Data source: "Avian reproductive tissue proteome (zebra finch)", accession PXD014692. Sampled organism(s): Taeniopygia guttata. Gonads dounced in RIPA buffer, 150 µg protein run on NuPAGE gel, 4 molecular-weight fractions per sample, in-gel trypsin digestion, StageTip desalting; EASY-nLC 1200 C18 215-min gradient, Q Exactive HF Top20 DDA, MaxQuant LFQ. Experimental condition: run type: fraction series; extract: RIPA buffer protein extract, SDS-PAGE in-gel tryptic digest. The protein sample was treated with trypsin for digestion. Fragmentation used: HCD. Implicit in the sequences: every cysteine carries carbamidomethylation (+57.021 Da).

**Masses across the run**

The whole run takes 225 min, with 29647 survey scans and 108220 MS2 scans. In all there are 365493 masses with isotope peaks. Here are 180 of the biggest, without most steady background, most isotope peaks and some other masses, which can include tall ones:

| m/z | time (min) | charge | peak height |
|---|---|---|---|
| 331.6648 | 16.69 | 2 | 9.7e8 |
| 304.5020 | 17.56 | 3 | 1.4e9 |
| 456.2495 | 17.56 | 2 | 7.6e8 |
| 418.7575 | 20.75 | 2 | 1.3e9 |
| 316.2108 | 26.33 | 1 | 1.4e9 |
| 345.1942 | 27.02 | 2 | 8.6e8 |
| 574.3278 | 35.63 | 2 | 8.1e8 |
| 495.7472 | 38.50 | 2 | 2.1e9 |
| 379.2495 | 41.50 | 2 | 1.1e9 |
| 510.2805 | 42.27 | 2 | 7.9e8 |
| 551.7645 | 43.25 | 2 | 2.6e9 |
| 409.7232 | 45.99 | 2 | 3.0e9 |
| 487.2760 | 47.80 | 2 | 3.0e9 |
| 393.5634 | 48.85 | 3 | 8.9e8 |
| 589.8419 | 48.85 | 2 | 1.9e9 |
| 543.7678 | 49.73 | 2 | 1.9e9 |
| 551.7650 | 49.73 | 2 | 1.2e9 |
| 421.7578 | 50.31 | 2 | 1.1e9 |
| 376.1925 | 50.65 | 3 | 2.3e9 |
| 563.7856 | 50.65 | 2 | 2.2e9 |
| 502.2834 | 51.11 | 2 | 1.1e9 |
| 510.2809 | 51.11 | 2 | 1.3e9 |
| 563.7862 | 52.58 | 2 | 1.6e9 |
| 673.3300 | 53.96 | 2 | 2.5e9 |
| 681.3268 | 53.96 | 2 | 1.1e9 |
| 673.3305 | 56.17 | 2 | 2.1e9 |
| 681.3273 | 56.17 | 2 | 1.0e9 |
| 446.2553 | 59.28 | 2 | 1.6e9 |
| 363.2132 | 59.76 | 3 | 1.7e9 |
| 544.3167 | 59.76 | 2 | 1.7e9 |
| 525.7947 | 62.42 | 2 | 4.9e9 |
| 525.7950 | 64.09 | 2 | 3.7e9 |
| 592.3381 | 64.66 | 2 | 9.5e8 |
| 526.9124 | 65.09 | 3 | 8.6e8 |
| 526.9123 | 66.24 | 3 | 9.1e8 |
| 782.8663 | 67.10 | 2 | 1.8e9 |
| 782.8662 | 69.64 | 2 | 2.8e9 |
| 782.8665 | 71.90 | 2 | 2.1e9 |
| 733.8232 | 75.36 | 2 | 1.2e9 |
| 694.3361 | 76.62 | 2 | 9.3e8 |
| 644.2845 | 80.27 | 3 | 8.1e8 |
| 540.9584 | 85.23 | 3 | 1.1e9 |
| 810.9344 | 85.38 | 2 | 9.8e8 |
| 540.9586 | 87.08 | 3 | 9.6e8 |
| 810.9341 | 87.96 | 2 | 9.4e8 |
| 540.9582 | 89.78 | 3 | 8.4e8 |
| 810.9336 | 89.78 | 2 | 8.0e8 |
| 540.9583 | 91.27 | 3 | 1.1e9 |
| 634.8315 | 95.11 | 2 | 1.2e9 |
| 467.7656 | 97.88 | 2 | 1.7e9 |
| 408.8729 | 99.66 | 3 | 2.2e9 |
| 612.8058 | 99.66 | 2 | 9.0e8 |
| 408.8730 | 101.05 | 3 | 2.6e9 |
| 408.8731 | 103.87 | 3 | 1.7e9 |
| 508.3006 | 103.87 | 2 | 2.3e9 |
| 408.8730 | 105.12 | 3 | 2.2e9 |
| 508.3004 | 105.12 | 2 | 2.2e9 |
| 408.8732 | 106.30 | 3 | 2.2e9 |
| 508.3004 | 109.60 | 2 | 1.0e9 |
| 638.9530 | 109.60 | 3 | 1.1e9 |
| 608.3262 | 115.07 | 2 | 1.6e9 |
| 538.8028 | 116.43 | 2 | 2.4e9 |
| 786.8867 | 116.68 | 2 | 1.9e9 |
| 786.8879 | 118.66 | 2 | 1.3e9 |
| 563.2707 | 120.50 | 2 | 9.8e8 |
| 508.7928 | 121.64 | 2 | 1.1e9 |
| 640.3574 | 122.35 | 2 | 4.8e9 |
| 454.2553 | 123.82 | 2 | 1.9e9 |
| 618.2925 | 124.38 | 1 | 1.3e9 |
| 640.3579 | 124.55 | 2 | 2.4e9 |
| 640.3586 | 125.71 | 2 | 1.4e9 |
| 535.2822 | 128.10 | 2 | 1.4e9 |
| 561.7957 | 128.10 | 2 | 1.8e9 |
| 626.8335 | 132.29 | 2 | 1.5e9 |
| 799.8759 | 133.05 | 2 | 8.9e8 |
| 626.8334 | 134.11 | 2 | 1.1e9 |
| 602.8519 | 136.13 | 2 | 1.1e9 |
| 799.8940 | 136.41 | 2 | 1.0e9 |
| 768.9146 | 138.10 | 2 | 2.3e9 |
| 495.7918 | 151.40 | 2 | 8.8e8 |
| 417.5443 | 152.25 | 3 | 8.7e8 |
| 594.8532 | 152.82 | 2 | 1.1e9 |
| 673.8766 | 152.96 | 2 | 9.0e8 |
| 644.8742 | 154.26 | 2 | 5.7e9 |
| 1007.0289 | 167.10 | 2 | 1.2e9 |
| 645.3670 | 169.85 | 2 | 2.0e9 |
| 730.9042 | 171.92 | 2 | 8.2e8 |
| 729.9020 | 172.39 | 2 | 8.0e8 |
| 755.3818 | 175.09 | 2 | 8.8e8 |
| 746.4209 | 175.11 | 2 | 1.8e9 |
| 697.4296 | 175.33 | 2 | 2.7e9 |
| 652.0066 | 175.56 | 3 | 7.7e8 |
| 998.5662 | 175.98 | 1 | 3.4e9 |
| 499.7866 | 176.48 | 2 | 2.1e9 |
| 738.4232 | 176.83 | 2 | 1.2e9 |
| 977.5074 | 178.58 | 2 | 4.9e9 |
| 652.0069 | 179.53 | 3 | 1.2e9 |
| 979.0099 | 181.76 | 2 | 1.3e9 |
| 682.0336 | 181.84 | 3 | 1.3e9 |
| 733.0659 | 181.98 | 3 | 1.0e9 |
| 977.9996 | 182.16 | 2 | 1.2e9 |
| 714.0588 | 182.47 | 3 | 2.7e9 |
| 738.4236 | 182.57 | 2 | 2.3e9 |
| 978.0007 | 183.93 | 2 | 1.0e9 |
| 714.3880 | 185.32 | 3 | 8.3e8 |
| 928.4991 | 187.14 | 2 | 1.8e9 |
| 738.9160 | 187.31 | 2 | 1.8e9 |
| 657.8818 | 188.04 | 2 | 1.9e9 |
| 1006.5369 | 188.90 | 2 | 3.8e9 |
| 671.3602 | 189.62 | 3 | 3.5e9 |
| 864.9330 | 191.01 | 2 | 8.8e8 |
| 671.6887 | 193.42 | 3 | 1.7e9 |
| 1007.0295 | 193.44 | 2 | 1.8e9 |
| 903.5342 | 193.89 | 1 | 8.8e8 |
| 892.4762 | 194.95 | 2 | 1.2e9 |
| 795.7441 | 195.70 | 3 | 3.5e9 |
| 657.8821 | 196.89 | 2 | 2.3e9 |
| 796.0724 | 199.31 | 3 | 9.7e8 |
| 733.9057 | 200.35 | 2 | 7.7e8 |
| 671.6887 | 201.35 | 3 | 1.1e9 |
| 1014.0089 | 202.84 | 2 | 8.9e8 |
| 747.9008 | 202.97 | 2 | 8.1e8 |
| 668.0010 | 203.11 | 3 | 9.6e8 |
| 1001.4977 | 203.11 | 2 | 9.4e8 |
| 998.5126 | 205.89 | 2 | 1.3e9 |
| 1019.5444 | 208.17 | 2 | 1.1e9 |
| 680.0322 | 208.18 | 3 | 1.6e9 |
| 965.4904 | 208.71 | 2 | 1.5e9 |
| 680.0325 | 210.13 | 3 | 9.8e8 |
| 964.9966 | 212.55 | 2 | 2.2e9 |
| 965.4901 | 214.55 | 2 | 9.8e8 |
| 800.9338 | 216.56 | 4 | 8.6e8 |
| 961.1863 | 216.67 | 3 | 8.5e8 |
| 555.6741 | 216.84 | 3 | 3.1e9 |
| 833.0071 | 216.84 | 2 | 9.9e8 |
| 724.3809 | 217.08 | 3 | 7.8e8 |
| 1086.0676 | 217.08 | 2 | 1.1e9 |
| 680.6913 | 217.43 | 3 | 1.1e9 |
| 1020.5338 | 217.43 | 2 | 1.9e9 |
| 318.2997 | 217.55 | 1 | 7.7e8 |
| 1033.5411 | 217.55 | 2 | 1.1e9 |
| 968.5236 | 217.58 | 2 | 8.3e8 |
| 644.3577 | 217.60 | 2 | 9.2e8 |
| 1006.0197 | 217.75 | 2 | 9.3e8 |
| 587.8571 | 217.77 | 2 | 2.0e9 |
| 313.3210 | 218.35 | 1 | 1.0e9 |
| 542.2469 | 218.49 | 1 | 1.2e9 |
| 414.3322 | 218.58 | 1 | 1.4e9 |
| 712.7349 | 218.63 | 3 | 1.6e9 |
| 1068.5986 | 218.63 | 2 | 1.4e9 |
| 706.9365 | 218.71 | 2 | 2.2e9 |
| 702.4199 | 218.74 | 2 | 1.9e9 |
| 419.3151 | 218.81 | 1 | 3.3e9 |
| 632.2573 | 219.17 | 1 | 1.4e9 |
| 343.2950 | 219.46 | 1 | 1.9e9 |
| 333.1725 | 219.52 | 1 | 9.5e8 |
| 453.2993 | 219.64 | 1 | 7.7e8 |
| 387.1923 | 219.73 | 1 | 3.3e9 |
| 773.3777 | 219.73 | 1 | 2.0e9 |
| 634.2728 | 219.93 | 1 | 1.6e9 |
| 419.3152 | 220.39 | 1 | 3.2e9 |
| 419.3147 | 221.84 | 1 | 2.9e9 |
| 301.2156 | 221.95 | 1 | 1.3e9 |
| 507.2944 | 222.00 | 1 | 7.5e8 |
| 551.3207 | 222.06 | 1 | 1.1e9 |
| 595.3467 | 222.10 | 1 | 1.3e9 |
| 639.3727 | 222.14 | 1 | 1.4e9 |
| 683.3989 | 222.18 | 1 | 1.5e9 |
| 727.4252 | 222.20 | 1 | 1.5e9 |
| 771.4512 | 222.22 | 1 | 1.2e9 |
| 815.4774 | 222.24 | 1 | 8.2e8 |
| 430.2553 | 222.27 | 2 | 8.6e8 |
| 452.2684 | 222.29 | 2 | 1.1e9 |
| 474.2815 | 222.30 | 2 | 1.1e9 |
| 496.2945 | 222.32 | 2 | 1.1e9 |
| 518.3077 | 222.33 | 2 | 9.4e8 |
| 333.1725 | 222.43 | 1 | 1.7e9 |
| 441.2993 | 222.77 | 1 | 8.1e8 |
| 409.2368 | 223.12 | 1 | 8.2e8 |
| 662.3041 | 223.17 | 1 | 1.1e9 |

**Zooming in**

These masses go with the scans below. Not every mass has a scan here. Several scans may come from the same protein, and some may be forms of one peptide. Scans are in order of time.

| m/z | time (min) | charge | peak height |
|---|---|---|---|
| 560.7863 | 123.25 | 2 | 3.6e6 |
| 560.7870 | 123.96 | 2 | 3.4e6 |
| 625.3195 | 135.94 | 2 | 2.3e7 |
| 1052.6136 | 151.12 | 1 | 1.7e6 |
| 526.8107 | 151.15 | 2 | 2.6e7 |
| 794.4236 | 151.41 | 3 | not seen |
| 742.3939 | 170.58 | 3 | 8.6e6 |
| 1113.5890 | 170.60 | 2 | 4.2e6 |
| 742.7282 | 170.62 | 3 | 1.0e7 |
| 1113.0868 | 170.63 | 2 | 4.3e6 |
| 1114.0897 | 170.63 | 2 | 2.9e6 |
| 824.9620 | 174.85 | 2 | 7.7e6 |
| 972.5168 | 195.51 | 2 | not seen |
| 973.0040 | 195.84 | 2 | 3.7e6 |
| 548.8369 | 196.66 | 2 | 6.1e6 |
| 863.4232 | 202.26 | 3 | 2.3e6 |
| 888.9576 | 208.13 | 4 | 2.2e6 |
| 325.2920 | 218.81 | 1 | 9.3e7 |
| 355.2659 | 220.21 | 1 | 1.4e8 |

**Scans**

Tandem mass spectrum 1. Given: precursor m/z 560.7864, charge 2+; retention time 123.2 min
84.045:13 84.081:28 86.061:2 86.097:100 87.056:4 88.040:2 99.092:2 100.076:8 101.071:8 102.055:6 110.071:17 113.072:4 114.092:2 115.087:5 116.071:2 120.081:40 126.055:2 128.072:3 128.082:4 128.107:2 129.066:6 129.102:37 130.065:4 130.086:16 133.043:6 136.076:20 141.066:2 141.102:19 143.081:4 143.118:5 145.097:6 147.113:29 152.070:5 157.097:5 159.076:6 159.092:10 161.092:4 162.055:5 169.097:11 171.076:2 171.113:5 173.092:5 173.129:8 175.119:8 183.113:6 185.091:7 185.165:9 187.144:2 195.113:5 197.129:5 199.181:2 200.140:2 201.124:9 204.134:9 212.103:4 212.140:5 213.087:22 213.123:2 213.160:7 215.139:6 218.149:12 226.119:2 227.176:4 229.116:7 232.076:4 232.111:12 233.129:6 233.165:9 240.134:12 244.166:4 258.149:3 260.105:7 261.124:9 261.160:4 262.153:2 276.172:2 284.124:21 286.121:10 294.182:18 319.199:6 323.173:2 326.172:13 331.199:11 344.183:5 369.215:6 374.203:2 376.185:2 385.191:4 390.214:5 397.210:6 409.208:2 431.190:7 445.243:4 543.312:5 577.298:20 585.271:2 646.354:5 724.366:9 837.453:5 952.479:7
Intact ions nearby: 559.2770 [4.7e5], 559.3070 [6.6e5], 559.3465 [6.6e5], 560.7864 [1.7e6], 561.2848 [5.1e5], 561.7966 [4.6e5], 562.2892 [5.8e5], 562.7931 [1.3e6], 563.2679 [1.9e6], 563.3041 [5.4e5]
Leading candidate: APDLFPADFK
How sure: 99%
Could also be: n/a
From: Transcription initiation factor IIB (GTF2B, A0A674GKK5)
Interpreted peaks: 84.081 (K-17 immonium) | 86.097 (L/I immonium) | 88.040 (D immonium) | 120.081 (F immonium) | 129.102 (y1-18) | 130.086 (y1-17) | 141.102 (a2) | 147.113 (y1) | 169.097 (b2) | 276.172 (y2-18) | 284.124 (b3) | 294.182 (y2) | 326.172 (PDL internal) | 369.215 (a4) | 376.185 (DLF internal) | 397.210 (b4) | 409.208 (y3) | 431.190 (FPAD internal) | 577.298 (y5) | 724.366 (y6) | 837.453 (y7) | 952.479 (y8)

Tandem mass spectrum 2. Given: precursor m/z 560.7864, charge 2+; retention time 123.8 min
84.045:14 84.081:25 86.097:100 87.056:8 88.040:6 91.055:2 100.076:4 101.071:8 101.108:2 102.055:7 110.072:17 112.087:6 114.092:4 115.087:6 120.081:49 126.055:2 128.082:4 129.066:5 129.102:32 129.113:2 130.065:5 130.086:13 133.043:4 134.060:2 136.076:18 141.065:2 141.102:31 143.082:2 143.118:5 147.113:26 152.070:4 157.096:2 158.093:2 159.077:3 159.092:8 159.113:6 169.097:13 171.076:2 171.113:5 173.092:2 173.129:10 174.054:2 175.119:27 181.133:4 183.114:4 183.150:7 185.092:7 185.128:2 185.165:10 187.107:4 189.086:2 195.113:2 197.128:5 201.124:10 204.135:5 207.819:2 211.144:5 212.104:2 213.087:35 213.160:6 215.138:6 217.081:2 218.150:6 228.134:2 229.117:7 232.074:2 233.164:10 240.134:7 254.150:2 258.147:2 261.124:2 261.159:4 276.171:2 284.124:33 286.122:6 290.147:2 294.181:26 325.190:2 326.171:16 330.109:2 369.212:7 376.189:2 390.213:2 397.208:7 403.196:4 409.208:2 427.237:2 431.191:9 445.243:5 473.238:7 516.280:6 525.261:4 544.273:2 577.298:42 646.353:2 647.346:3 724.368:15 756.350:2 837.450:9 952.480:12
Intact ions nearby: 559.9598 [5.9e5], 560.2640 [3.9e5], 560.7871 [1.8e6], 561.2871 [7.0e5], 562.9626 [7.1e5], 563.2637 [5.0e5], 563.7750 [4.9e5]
Same precursor as scan 1. Recurring here: that scan's b4, y1, y2, y3, y5, y6, y7 and y8.
Leading candidate: APDLFPADFK
How sure: 99%
Could also be: n/a
From: Transcription initiation factor IIB (GTF2B, A0A674GKK5)
Interpreted peaks: 84.081 (K-17 immonium) | 86.097 (L/I immonium) | 88.040 (D immonium) | 101.108 (K immonium) | 120.081 (F immonium) | 129.102 (y1-18) | 130.086 (y1-17) | 141.102 (a2) | 147.113 (y1) | 169.097 (b2) | 185.092 (PD-28 internal) | 201.124 (DL-28 internal) | 213.087 (PD internal) | 229.117 (DL internal) | 233.164 (LF-28 internal) | 261.159 (LF internal) | 276.171 (y2-18) | 284.124 (b3) | 294.181 (y2) | 326.171 (PDL internal) | 369.212 (a4) | 376.189 (DLF internal) | 397.208 (b4) | 409.208 (y3) | 431.191 (FPAD internal) | 473.238 (PDLF internal) | 516.280 (a5) | 544.273 (b5) | 577.298 (y5) | 724.368 (y6) | 837.450 (y7) | 952.480 (y8)

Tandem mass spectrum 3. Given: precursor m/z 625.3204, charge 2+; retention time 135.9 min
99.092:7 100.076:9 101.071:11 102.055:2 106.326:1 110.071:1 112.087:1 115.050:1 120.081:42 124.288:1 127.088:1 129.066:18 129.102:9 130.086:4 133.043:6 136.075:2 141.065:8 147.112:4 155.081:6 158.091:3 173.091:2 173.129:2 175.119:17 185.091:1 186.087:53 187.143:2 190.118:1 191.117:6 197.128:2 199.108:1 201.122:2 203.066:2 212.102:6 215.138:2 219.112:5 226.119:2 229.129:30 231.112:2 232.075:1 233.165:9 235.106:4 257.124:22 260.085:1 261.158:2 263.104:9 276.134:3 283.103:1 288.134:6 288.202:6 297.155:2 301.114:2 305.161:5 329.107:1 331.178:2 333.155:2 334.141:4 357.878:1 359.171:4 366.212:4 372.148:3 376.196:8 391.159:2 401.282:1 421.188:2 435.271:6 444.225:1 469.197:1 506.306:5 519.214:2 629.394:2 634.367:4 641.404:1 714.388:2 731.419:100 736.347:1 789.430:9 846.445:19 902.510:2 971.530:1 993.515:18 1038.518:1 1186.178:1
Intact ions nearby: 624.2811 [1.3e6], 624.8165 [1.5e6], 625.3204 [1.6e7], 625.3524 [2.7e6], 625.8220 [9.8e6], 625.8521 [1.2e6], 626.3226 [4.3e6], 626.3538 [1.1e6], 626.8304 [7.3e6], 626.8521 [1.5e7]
Leading candidate: AGGAFDPQAFIR
How sure: 99%
Could also be: n/a
From: Synaptogyrin (SYNGR1, A0A674H9Z7)
Interpreted peaks: 101.071 (a2) | 112.087 (R-17 immonium) | 115.050 (GG internal) | 120.081 (F immonium) | 129.066 (b2) | 158.091 (a3) | 175.119 (y1) | 186.087 (b3) | 191.117 (AF-28 internal) | 219.112 (AF internal) | 226.119 (PQ internal) | 229.129 (a4) | 233.165 (FI-28 internal) | 235.106 (FD-28 internal) | 257.124 (b4) | 261.158 (FI internal) | 263.104 (FD internal) | 276.134 (GAF internal) | 288.202 (y2) | 297.155 (PQA internal) | 333.155 (GGAF internal) | 334.141 (AFD internal) | 366.212 (y6^2+) | 391.159 (GAFD internal) | 435.271 (y3) | 444.225 (PQAF internal) | 506.306 (y4) | 519.214 (b6) | 634.367 (y5) | 714.388 (y6-17) | 731.419 (y6) | 846.445 (y7) | 993.515 (y8)

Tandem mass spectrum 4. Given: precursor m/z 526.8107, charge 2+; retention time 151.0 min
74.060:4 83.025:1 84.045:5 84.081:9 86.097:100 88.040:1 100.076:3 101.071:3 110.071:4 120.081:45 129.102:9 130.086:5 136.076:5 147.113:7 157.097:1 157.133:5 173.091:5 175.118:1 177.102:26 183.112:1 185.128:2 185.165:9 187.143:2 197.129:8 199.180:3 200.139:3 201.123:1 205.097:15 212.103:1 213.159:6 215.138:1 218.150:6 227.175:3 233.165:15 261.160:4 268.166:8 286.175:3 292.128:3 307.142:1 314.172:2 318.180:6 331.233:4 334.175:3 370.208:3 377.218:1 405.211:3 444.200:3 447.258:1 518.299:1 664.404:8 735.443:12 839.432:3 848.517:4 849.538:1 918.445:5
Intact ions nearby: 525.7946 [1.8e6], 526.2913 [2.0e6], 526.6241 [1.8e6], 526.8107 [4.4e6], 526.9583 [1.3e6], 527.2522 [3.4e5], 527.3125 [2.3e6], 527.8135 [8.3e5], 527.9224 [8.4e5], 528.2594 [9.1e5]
Leading candidate: GFLAGYLLAK
How sure: 99%
Could also be: n/a
From: SLC35A4 upstream open reading frame protein (LOC100220927, A0A674H5S4)
Interpreted peaks: 84.081 (K-17 immonium) | 86.097 (L/I immonium) | 120.081 (F immonium) | 129.102 (y1-18) | 130.086 (y1-17) | 136.076 (Y immonium) | 147.113 (y1) | 157.133 (LA-28 internal) | 177.102 (a2) | 185.128 (LA internal) | 199.180 (LL-28 internal) | 200.139 (y2-18) | 201.123 (y2-17) | 205.097 (b2) | 218.150 (y2) | 227.175 (LL internal) | 233.165 (FL-28 internal) | 261.160 (FL internal) | 292.128 (AGY internal) | 318.180 (b3) | 331.233 (y3) | 334.175 (GYL internal) | 405.211 (LAGY internal) | 447.258 (GYLL internal) | 518.299 (p-17^2+) | 664.404 (y6) | 735.443 (y7) | 848.517 (y8)

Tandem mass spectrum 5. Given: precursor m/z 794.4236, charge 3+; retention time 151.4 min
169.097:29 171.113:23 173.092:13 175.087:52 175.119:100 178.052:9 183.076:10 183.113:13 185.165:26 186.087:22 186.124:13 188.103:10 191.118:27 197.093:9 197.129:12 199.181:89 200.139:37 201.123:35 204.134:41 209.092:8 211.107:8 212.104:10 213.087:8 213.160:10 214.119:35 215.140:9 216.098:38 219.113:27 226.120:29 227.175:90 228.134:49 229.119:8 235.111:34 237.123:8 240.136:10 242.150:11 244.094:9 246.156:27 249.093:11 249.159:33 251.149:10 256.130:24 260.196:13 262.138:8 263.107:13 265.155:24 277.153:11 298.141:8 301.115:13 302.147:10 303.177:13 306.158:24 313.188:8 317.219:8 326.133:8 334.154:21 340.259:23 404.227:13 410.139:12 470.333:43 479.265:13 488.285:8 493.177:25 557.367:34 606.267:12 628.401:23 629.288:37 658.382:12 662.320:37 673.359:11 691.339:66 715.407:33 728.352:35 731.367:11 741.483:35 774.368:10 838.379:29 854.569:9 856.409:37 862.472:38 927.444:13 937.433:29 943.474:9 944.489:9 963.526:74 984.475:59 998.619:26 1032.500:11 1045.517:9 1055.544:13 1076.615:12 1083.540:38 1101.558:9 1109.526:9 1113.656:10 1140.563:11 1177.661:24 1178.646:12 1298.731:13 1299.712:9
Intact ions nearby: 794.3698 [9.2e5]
Leading candidate: RVEDEVQAGVGQDGSLLASPLLK
How sure: 99%
Could also be: n/a
From: SLC35A4 upstream open reading frame protein (LOC100220927, A0A674H5S4)
Interpreted peaks: 260.196 (y2) | 470.333 (y4) | 557.367 (y5) | 628.401 (y6) | 629.288 (b5) | 728.352 (b6) | 741.483 (y7) | 854.569 (y8) | 856.409 (b7) | 927.444 (b8) | 984.475 (b9) | 998.619 (y10) | 1055.544 (a10) | 1083.540 (b10) | 1113.656 (y11) | 1140.563 (b11) | 1298.731 (y13)

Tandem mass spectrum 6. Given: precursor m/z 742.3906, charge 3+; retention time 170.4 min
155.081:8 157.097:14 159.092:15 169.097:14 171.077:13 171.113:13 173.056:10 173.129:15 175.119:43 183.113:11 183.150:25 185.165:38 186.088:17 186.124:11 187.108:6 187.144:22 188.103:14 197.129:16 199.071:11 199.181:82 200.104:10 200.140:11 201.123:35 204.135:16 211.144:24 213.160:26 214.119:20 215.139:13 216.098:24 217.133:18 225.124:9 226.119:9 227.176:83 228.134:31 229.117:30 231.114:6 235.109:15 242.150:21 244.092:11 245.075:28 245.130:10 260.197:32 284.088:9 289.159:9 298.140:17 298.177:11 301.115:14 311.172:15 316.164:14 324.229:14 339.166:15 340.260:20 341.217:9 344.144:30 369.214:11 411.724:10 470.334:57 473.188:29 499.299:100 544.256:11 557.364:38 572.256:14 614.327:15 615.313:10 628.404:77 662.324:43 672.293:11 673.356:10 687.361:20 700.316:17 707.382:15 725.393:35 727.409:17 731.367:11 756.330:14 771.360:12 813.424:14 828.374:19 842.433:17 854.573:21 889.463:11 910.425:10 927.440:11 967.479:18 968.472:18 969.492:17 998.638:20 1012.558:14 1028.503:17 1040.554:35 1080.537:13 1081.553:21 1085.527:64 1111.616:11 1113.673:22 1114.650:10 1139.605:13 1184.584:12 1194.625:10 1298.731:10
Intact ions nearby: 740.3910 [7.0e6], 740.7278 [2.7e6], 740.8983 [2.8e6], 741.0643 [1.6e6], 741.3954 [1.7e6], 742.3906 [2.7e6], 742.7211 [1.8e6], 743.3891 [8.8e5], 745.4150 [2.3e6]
Compared with scan 5, the neutral mass is about 156.10 Da lighter. Recurring here: that scan's y2, y4, y5, y6, y8 and y13. Shifted by that mass: scan 5's b5 to 473.188 (b4 here), b6 to 572.256 (b5 here), b7 to 700.316 (b6 here), b8 to 771.360 (b7 here), b9 to 828.374 (b8 here).
Leading candidate: VEDEVQAGVGQDGSLLASPLLK
How sure: 99%
Could also be: n/a
From: SLC35A4 upstream open reading frame protein (LOC100220927, A0A674H5S4)
Interpreted peaks: 187.144 (y3^2+) | 201.123 (a2) | 214.119 (GVG internal) | 228.134 (AGV internal) | 229.117 (b2) | 260.197 (y2) | 298.177 (SPL internal) | 301.115 (GQD internal) | 324.229 (PLL internal) | 344.144 (b3) | 369.214 (LASP internal) | 470.334 (y4) | 473.188 (b4) | 557.364 (y5) | 572.256 (b5) | 628.404 (y6) | 700.316 (b6) | 771.360 (b7) | 828.374 (b8) | 854.573 (y8) | 910.425 (b9-17) | 927.440 (b9) | 1298.731 (y13)

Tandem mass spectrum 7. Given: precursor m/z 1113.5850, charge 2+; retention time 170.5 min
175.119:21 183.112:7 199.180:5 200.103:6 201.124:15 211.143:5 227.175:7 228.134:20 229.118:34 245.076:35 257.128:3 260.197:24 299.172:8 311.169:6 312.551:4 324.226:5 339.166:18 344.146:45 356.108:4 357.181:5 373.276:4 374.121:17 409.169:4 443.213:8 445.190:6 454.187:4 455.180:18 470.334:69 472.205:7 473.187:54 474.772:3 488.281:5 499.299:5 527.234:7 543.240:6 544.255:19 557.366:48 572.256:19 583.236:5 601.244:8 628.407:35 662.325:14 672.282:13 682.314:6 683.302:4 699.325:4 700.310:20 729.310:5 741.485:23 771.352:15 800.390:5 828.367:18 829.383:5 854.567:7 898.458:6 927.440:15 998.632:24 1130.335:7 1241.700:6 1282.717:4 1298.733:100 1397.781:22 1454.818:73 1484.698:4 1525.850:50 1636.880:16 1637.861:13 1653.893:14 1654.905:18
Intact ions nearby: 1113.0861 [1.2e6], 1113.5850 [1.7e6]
Leading candidate: VEDEVQAGVGQDGSLLASPLLK at M+1
How sure: 99%
Could also be: n/a
From: SLC35A4 upstream open reading frame protein (LOC100220927, A0A674H5S4)
Interpreted peaks: 199.180 (LL-28 internal) | 200.103 (QA internal) | 201.124 (a2) | 211.143 (PL internal) | 227.175 (LL internal) | 228.134 (VQ internal) | 229.118 (b2) | 245.076 (ED internal) | 260.197 (y2) | 299.172 (VQA internal) | 324.226 (PLL internal) | 344.146 (b3) | 356.108 (EDE-18 internal) | 373.276 (y3) | 374.121 (EDE internal) | 445.190 (a4) | 455.180 (b4-18) | 470.334 (y4) | 472.205 (DEVQ internal) | 473.187 (b4) | 557.366 (y5) | 572.256 (b5) | 628.407 (y6) | 682.314 (b6-18) | 700.310 (b6) | 741.485 (y7) | 771.352 (b7) | 828.367 (b8) | 854.567 (y8) | 927.440 (b9) | 998.632 (y10) | 1241.700 (y12) | 1298.733 (y13) | 1397.781 (y14) | 1454.818 (y15) | 1484.698 (b15) | 1525.850 (y16) | 1636.880 (y17-17) | 1653.893 (y17) | 1654.905 (y17 iso1)

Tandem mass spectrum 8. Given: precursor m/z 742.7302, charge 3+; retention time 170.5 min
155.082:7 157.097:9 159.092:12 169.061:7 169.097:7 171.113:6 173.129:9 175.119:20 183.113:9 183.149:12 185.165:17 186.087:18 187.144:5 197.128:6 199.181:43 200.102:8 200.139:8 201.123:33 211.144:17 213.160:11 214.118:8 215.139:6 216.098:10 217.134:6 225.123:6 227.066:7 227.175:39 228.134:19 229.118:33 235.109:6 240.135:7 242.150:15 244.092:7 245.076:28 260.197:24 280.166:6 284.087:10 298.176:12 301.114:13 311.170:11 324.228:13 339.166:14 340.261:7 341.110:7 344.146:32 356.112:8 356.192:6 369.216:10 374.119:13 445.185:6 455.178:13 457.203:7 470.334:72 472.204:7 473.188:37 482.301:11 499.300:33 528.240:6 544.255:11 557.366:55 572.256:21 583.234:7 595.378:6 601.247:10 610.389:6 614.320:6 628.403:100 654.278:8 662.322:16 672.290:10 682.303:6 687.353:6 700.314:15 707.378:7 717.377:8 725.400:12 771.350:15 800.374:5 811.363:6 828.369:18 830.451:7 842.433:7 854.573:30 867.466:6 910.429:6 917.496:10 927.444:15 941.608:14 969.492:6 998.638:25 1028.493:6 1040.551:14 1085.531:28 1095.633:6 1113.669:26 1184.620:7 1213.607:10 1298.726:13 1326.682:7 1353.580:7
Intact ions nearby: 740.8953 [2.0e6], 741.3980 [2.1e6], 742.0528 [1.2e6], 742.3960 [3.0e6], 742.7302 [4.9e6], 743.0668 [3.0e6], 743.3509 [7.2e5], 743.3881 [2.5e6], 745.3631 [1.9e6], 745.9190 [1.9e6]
Leading candidate: VEDEVQAGVGQDGSLLASPLLK at M+1
How sure: 99%
Could also be: n/a
From: SLC35A4 upstream open reading frame protein (LOC100220927, A0A674H5S4)
Interpreted peaks: 157.097 (GV internal) | 183.149 (PL-28 internal) | 186.087 (GQ internal) | 187.144 (y3^2+) | 199.181 (LL-28 internal) | 200.102 (QA internal) | 200.139 (VQ-28 internal) | 201.123 (a2) | 211.144 (PL internal) | 214.118 (GVG internal) | 216.098 (QD-28 internal) | 227.066 (ED-18 internal) | 227.175 (LL internal) | 228.134 (VQ internal) | 229.118 (b2) | 244.092 (QD internal) | 245.076 (ED internal) | 260.197 (y2) | 280.166 (SPL-18 internal) | 298.176 (SPL internal) | 301.114 (GQD internal) | 324.228 (PLL internal) | 344.146 (b3) | 356.112 (EDE-18 internal) | 356.192 (VQAG internal) | 369.216 (LASP internal) | 374.119 (EDE internal) | 455.178 (b4-18) | 470.334 (y4) | 472.204 (DEVQ internal) | 473.188 (b4) | 557.366 (y5) | 572.256 (b5) | 610.389 (y6-18) | 628.403 (y6) | 682.303 (b6-18) | 700.314 (b6) | 771.350 (b7) | 800.374 (a8) | 828.369 (b8) | 854.573 (y8) | 910.429 (b9-17) | 927.444 (b9) | 941.608 (y9) | 998.638 (y10) | 1095.633 (y11-18) | 1298.726 (y13) | 1353.580 (b14-18)

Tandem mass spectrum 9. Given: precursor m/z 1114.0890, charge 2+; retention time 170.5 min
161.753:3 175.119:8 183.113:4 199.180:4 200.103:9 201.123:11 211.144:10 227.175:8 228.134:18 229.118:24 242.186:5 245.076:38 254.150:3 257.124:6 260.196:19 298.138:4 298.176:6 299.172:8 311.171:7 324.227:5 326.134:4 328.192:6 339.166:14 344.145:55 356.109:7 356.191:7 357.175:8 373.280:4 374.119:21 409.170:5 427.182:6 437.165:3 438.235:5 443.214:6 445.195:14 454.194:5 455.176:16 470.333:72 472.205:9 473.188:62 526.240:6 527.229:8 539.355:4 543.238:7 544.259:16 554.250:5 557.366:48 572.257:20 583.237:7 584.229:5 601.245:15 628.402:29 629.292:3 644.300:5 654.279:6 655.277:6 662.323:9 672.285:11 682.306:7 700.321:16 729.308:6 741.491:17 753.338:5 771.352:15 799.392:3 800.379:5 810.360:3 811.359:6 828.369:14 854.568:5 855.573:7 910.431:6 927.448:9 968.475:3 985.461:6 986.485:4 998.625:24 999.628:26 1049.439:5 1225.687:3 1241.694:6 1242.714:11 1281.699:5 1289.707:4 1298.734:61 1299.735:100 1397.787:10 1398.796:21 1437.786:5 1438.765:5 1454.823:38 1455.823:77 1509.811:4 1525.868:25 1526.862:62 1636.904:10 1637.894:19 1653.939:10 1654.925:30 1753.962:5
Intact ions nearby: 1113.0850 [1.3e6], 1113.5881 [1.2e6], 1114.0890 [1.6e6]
Leading candidate: VEDEVQAGVGQDGSLLASPLLK at M+2
How sure: 85%
Could also be: VEDEVQAGVGQ[Deamidated]DGSLLASPLLK at M+1 (prob. 15%)
The extra dalton could be deamidation or an isotope peak.
From: SLC35A4 upstream open reading frame protein (LOC100220927, A0A674H5S4)
Interpreted peaks, taking the likeliest candidate: 199.180 (LL-28 internal) | 200.103 (QA internal) | 201.123 (a2) | 211.144 (PL internal) | 227.175 (LL internal) | 228.134 (VQ internal) | 229.118 (b2) | 242.186 (y2-18) | 245.076 (ED internal) | 257.124 (QAG internal) | 260.196 (y2) | 298.176 (SPL internal) | 299.172 (VQA internal) | 324.227 (PLL internal) | 326.134 (b3-18) | 339.166 (EVQ-18 internal) | 344.145 (b3) | 356.109 (EDE-18 internal) | 356.191 (VQAG internal) | 357.175 (EVQ internal) | 373.280 (y3) | 374.119 (EDE internal) | 445.195 (a4) | 455.176 (b4-18) | 470.333 (y4) | 472.205 (DEVQ internal) | 473.188 (b4) | 539.355 (y5-18) | 544.259 (a5) | 554.250 (b5-18) | 557.366 (y5) | 572.257 (b5) | 628.402 (y6) | 682.306 (b6-18) | 700.321 (b6) | 741.491 (y7) | 753.338 (b7-18) | 771.352 (b7) | 800.379 (a8) | 810.360 (b8-18) | 811.359 (b8-17) | 828.369 (b8) | 854.568 (y8) | 855.573 (y8 iso1) | 910.431 (b9-17) | 927.448 (b9) | 998.625 (y10) | 999.628 (y10 iso1) | 1241.694 (y12) | 1281.699 (y13-17) | 1298.734 (y13) | 1299.735 (y13 iso1) | 1397.787 (y14) | 1398.796 (y14 iso1) | 1437.786 (y15-17) | 1454.823 (y15) | 1455.823 (y15 iso1) | 1525.868 (y16) | 1526.862 (y16 iso1) | 1636.904 (y17-17) | 1637.894 (y17-17 iso1) | 1653.939 (y17)

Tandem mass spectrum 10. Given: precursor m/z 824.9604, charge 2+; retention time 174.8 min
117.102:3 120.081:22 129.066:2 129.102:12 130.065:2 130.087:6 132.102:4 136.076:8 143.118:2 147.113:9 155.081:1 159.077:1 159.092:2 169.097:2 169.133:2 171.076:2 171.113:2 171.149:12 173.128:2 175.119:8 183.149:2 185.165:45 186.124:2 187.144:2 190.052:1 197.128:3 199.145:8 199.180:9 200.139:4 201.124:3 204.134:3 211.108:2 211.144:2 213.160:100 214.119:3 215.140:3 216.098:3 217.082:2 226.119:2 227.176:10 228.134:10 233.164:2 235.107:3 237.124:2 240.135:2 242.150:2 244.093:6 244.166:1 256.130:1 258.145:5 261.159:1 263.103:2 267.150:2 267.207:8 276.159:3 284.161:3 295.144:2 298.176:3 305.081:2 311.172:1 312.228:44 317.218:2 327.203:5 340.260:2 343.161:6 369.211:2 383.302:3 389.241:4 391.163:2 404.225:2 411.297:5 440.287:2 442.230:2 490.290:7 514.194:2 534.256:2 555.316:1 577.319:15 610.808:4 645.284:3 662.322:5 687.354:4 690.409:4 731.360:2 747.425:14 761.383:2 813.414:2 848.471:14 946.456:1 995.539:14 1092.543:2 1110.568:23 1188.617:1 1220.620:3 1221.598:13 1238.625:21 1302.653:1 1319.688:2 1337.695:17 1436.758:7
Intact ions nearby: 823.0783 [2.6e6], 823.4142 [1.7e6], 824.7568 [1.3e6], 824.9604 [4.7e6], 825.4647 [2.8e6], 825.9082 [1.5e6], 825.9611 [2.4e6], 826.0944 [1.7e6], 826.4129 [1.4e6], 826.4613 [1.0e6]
Leading candidate: VLVVQDFTGLSTLEK
How sure: 99%
Could also be: n/a
From: Collagen type VI alpha 3 chain (COL6A3, A0A674GH93)
Interpreted peaks: 120.081 (F immonium) | 129.102 (y1-18) | 130.087 (y1-17) | 143.118 (GL-28 internal) | 147.113 (y1) | 159.077 (TG internal) | 171.113 (GL internal) | 171.149 (VV-28 internal) | 173.128 (LS-28 internal) | 185.165 (a2) | 187.144 (TL-28 internal) | 197.128 (TL-18 internal) | 199.145 (VV internal) | 200.139 (VQ-28 internal) | 201.124 (LS internal) | 213.160 (b2) | 215.140 (TL internal) | 216.098 (QD-28 internal) | 228.134 (VQ internal) | 235.107 (DF-28 internal) | 244.093 (QD internal) | 258.145 (y2-18) | 263.103 (DF internal) | 276.159 (y2) | 312.228 (b3) | 327.203 (VVQ internal) | 343.161 (VQD internal) | 383.302 (a4) | 389.241 (y3) | 391.163 (QDF internal) | 411.297 (b4) | 440.287 (LVVQ internal) | 442.230 (VVQD internal) | 490.290 (y4) | 577.319 (y5) | 610.808 (y11-18^2+) | 690.409 (y6) | 747.425 (y7) | 848.471 (y8) | 995.539 (y9) | 1110.568 (y10) | 1220.620 (y11-18) | 1221.598 (y11-17) | 1238.625 (y11) | 1319.688 (y12-18) | 1337.695 (y12) | 1436.758 (y13)

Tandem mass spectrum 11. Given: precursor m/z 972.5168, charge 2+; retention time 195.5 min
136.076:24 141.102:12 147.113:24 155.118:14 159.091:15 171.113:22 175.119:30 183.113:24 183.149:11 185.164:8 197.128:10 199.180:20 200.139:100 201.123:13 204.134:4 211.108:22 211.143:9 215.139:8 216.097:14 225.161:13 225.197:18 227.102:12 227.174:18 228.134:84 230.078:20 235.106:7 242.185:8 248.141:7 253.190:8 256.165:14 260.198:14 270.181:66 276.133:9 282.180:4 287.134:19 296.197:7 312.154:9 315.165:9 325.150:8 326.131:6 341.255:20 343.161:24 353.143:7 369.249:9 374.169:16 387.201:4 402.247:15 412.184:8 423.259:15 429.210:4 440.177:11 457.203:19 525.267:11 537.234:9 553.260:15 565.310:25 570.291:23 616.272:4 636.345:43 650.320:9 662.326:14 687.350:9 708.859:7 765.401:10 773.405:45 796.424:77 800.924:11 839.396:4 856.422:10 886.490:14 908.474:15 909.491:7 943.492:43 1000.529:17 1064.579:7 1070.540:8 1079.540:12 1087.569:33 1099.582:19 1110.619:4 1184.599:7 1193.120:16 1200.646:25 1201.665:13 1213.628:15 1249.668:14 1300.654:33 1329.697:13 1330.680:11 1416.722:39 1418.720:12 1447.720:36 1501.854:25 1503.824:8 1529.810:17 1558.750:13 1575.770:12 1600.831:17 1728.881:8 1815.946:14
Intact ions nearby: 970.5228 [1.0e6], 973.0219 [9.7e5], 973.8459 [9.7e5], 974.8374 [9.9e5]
Leading candidate: IGVVQFSNGVFPEFYLK
How sure: 99%
Could also be: n/a
From: Collagen type VI alpha 3 chain (COL6A3, A0A674GH93)
Interpreted peaks: 136.076 (Y immonium) | 147.113 (y1) | 171.113 (b2) | 242.185 (a3) | 256.165 (GVV internal) | 260.198 (y2) | 270.181 (b3) | 341.255 (a4) | 369.249 (b4) | 374.169 (FPE internal) | 423.259 (y3) | 537.234 (PEFY internal) | 650.320 (PEFYL internal) | 796.424 (y6) | 943.492 (y7) | 1099.582 (y9) | 1213.628 (y10) | 1300.654 (y11) | 1447.720 (y12) | 1558.750 (y13-17) | 1575.770 (y13)

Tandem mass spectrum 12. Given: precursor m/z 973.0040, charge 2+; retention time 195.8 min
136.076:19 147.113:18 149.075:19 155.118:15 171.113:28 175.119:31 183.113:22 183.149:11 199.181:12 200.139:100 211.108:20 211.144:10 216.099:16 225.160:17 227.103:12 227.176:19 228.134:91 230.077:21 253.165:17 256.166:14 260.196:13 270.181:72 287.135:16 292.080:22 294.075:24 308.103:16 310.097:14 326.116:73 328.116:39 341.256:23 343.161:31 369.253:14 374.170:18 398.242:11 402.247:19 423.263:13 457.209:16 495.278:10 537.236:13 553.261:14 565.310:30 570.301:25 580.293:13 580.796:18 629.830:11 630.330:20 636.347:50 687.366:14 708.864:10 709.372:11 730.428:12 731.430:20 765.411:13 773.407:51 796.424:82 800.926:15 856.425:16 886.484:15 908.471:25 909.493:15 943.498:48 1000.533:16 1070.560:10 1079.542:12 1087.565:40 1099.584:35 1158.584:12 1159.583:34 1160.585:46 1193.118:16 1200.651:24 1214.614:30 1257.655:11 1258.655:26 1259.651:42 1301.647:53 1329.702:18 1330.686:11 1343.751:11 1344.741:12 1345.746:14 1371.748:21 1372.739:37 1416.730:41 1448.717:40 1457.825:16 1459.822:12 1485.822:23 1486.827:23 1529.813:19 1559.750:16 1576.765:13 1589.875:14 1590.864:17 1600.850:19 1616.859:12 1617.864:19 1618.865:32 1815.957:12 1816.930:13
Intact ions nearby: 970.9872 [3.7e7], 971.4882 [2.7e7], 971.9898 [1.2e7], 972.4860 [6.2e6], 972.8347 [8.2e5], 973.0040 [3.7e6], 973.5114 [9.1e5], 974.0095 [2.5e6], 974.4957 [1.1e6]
Compared with scan 11, the neutral mass is about 0.97 Da heavier. Shared peaks include that scan's b3, b4, y1, y2, y3, y6, y7 and y9. Moved by the same mass: scan 11's y10 to 1214.614, y11 to 1301.647, y12 to 1448.717, y13 to 1576.765.
Leading candidate: IGVVQFSN[Deamidated]GVFPEFYLK
How sure: 99%
Could also be: n/a
From: Collagen type VI alpha 3 chain (COL6A3, A0A674GH93)
Interpreted peaks: 136.076 (Y immonium) | 147.113 (y1) | 171.113 (b2) | 256.166 (GVV internal) | 260.196 (y2) | 270.181 (b3) | 341.256 (a4) | 369.253 (b4) | 374.170 (FPE internal) | 423.263 (y3) | 537.236 (PEFY internal) | 796.424 (y6) | 943.498 (y7) | 1099.584 (y9) | 1214.614 (y10) | 1301.647 (y11) | 1448.717 (y12) | 1559.750 (y13-17) | 1576.765 (y13)

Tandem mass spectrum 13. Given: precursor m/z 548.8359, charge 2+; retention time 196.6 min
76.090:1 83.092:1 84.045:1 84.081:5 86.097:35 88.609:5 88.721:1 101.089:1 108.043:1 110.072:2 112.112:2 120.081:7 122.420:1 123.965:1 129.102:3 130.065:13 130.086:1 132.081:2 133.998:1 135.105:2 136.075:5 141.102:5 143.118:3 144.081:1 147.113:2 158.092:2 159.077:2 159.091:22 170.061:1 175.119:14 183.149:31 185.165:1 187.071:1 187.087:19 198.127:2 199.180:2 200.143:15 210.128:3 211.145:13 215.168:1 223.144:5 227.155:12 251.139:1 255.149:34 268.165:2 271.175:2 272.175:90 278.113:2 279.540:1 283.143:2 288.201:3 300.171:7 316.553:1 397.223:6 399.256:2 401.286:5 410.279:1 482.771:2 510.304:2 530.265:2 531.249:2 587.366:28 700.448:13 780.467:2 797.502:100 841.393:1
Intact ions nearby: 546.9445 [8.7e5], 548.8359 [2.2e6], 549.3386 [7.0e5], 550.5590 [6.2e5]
Leading candidate: WIPLWLLR
How sure: 99%
Could also be: n/a
From: Glutamate--cysteine ligase regulatory subunit (GCLM, H0Z635)
Interpreted peaks: 86.097 (L/I immonium) | 158.092 (y1-17) | 159.091 (W immonium) | 175.119 (y1) | 183.149 (IP-28 internal) | 211.145 (IP internal) | 271.175 (y2-17) | 272.175 (a2) | 288.201 (y2) | 300.171 (b2) | 397.223 (b3) | 399.256 (y6^2+) | 401.286 (y3) | 510.304 (b4) | 587.366 (y4) | 700.448 (y5) | 780.467 (y6-17) | 797.502 (y6)

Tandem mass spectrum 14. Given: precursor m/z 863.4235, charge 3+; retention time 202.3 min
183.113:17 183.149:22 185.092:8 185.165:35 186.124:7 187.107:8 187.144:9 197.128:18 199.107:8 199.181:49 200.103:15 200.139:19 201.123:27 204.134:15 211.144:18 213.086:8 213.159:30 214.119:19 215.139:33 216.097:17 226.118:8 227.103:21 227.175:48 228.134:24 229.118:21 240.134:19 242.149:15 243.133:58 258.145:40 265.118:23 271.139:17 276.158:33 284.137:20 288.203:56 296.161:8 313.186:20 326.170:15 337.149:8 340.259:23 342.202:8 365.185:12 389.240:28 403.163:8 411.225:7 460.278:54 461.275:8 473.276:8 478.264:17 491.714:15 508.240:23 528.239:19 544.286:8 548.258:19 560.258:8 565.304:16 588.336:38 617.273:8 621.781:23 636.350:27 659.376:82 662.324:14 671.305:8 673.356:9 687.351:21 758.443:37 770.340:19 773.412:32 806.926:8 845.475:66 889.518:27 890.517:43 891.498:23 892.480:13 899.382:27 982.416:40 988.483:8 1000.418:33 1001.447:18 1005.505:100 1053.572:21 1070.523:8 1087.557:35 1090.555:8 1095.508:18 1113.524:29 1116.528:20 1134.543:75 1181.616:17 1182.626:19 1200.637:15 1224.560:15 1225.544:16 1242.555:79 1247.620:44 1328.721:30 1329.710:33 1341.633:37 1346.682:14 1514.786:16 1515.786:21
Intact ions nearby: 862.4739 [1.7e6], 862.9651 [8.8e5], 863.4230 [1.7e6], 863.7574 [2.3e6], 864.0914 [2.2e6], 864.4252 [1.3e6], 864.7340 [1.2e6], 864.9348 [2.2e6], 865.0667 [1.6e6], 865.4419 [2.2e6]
Leading candidate: VGQDQNQETLEVLECSVAQAIEK
How sure: 99%
Could also be: n/a
From: Glutamate--cysteine ligase regulatory subunit (GCLM, H0Z635)
Interpreted peaks: 185.165 (VL-28 internal) | 187.107 (SV internal) | 187.144 (TL-28 internal) | 197.128 (TL-18 internal) | 200.103 (AQ internal) | 201.123 (EV-28 internal) | 213.159 (VL internal) | 215.139 (TL internal) | 229.118 (EV internal) | 243.133 (LE internal) | 258.145 (y2-18) | 271.139 (AQA internal) | 276.158 (y2) | 313.186 (QAI internal) | 342.202 (LEV internal) | 389.240 (y3) | 403.163 (LEC internal) | 460.278 (y4) | 528.239 (b5) | 588.336 (y5) | 659.376 (y6) | 758.443 (y7) | 770.340 (b7) | 845.475 (y8) | 899.382 (b8) | 982.416 (b9-18) | 988.483 (y9-17) | 1000.418 (b9) | 1005.505 (y9) | 1095.508 (b10-18) | 1113.524 (b10) | 1116.528 (y10-18) | 1134.543 (y10) | 1224.560 (b11-18) | 1225.544 (b11-17) | 1242.555 (b11) | 1247.620 (y11) | 1341.633 (b12) | 1346.682 (y12)

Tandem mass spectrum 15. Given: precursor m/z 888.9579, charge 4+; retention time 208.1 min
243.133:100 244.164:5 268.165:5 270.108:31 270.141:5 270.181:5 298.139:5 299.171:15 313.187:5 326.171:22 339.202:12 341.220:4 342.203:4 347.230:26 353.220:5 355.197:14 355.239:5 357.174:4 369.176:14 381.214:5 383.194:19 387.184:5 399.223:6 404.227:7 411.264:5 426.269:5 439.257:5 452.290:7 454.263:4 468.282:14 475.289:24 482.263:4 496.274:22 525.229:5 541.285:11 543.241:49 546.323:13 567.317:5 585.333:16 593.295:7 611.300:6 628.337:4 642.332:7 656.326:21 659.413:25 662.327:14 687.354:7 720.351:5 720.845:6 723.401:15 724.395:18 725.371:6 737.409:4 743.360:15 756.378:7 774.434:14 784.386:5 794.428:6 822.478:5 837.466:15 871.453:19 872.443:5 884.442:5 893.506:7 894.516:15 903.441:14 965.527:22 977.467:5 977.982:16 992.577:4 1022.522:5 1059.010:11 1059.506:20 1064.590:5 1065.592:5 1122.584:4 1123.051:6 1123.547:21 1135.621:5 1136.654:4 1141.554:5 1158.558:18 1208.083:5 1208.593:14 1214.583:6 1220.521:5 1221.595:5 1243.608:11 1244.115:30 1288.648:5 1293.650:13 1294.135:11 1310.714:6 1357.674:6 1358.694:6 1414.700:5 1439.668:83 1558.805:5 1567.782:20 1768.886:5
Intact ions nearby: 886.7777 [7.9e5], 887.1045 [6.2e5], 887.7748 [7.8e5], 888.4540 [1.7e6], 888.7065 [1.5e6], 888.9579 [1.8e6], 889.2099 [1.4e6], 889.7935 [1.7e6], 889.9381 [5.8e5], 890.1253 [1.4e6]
Leading candidate: LEVGPDLIQVAVAQYADTVKPEFYFNTHQTR at M+3
How sure: 98%
Could also be: n/a
From: Collagen type VI alpha 3 chain (COL6A3, A0A674GH93)
Interpreted peaks: 243.133 (b2) | 270.108 (GPD internal) | 270.181 (VAV internal) | 299.171 (QVA internal) | 326.171 (PDL internal) | 341.220 (IQV internal) | 342.203 (b3) | 355.197 (KPE internal) | 369.176 (VGPD internal) | 381.214 (b4-18) | 383.194 (EVGP internal) | 387.184 (ADTV internal) | 399.223 (b4) | 404.227 (y3) | 426.269 (TVKP internal) | 439.257 (PDLI internal) | 454.263 (VKPE internal) | 468.282 (a5) | 496.274 (b5) | 541.285 (y4) | 567.317 (PDLIQ internal) | 593.295 (b6-18) | 611.300 (b6) | 642.332 (y5) | 720.351 (y11^2+) | 724.395 (b7) | 756.378 (y6) | 784.386 (y12^2+) | 837.466 (b8) | 884.442 (y14^2+) | 903.441 (y7) | 965.527 (b9) | 977.467 (y16^2+) | 1059.010 (y17^2+) | 1059.506 (y17^2+ iso1) | 1064.590 (b10) | 1065.592 (b10 iso1) | 1123.051 (y18^2+) | 1123.547 (y18^2+ iso1) | 1135.621 (b11) | 1158.558 (y19^2+) | 1208.083 (y20^2+) | 1208.593 (y20^2+ iso1) | 1243.608 (y21^2+) | 1244.115 (y21^2+ iso1) | 1439.668 (y11) | 1567.782 (y12)

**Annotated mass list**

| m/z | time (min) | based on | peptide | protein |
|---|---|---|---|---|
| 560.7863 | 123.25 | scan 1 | APDLFPADFK | GTF2B |
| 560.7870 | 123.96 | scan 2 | APDLFPADFK | GTF2B |
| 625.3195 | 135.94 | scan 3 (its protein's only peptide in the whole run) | AGGAFDPQAFIR | SYNGR1 (rests on one peptide) |
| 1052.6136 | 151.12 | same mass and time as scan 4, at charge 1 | GFLAGYLLAK | SLC35A4 upstream open reading frame protein (A0A674H5S4) |
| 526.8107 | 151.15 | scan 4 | GFLAGYLLAK | SLC35A4 upstream open reading frame protein (A0A674H5S4) |
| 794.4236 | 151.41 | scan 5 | RVEDEVQAGVGQDGSLLASPLLK | SLC35A4 upstream open reading frame protein (A0A674H5S4) |
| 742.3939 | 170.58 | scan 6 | VEDEVQAGVGQDGSLLASPLLK | SLC35A4 upstream open reading frame protein (A0A674H5S4) |
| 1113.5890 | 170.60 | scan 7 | VEDEVQAGVGQDGSLLASPLLK at M+1 | SLC35A4 upstream open reading frame protein (A0A674H5S4) |
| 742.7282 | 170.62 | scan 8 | VEDEVQAGVGQDGSLLASPLLK at M+1 | SLC35A4 upstream open reading frame protein (A0A674H5S4) |
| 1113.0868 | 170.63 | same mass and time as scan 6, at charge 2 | VEDEVQAGVGQDGSLLASPLLK | SLC35A4 upstream open reading frame protein (A0A674H5S4) |
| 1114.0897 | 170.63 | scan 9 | VEDEVQAGVGQDGSLLASPLLK at M+2 | SLC35A4 upstream open reading frame protein (A0A674H5S4) |
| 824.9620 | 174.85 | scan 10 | VLVVQDFTGLSTLEK | COL6A3 |
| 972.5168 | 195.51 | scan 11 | IGVVQFSNGVFPEFYLK | COL6A3 |
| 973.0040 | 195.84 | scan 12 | IGVVQFSN[Deamidated]GVFPEFYLK | COL6A3 |
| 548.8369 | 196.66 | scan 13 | WIPLWLLR | GCLM |
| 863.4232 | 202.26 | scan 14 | VGQDQNQETLEVLECSVAQAIEK | GCLM |
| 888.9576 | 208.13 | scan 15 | LEVGPDLIQVAVAQYADTVKPEFYFNTHQTR at M+3 | COL6A3 |
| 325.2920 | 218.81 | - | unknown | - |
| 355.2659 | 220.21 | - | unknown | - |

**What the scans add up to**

- Scans 4, 5, 6, 7, 8 and 9: 3 peptides of SLC35A4 upstream open reading frame protein (LOC100220927, A0A674H5S4). These scans cover residues 27-59 of its 103 residues.
- Scans 10, 11, 12 and 15: 3 peptides of Collagen type VI alpha 3 chain (COL6A3, A0A674GH93). These scans cover residues 67-97, 872-888 and 990-1004 of its 2603 residues.
- Scans 13 and 14: 2 peptides of Glutamate--cysteine ligase regulatory subunit (GCLM, H0Z635). These scans cover residues 231-253 and 414-421 of its 446 residues.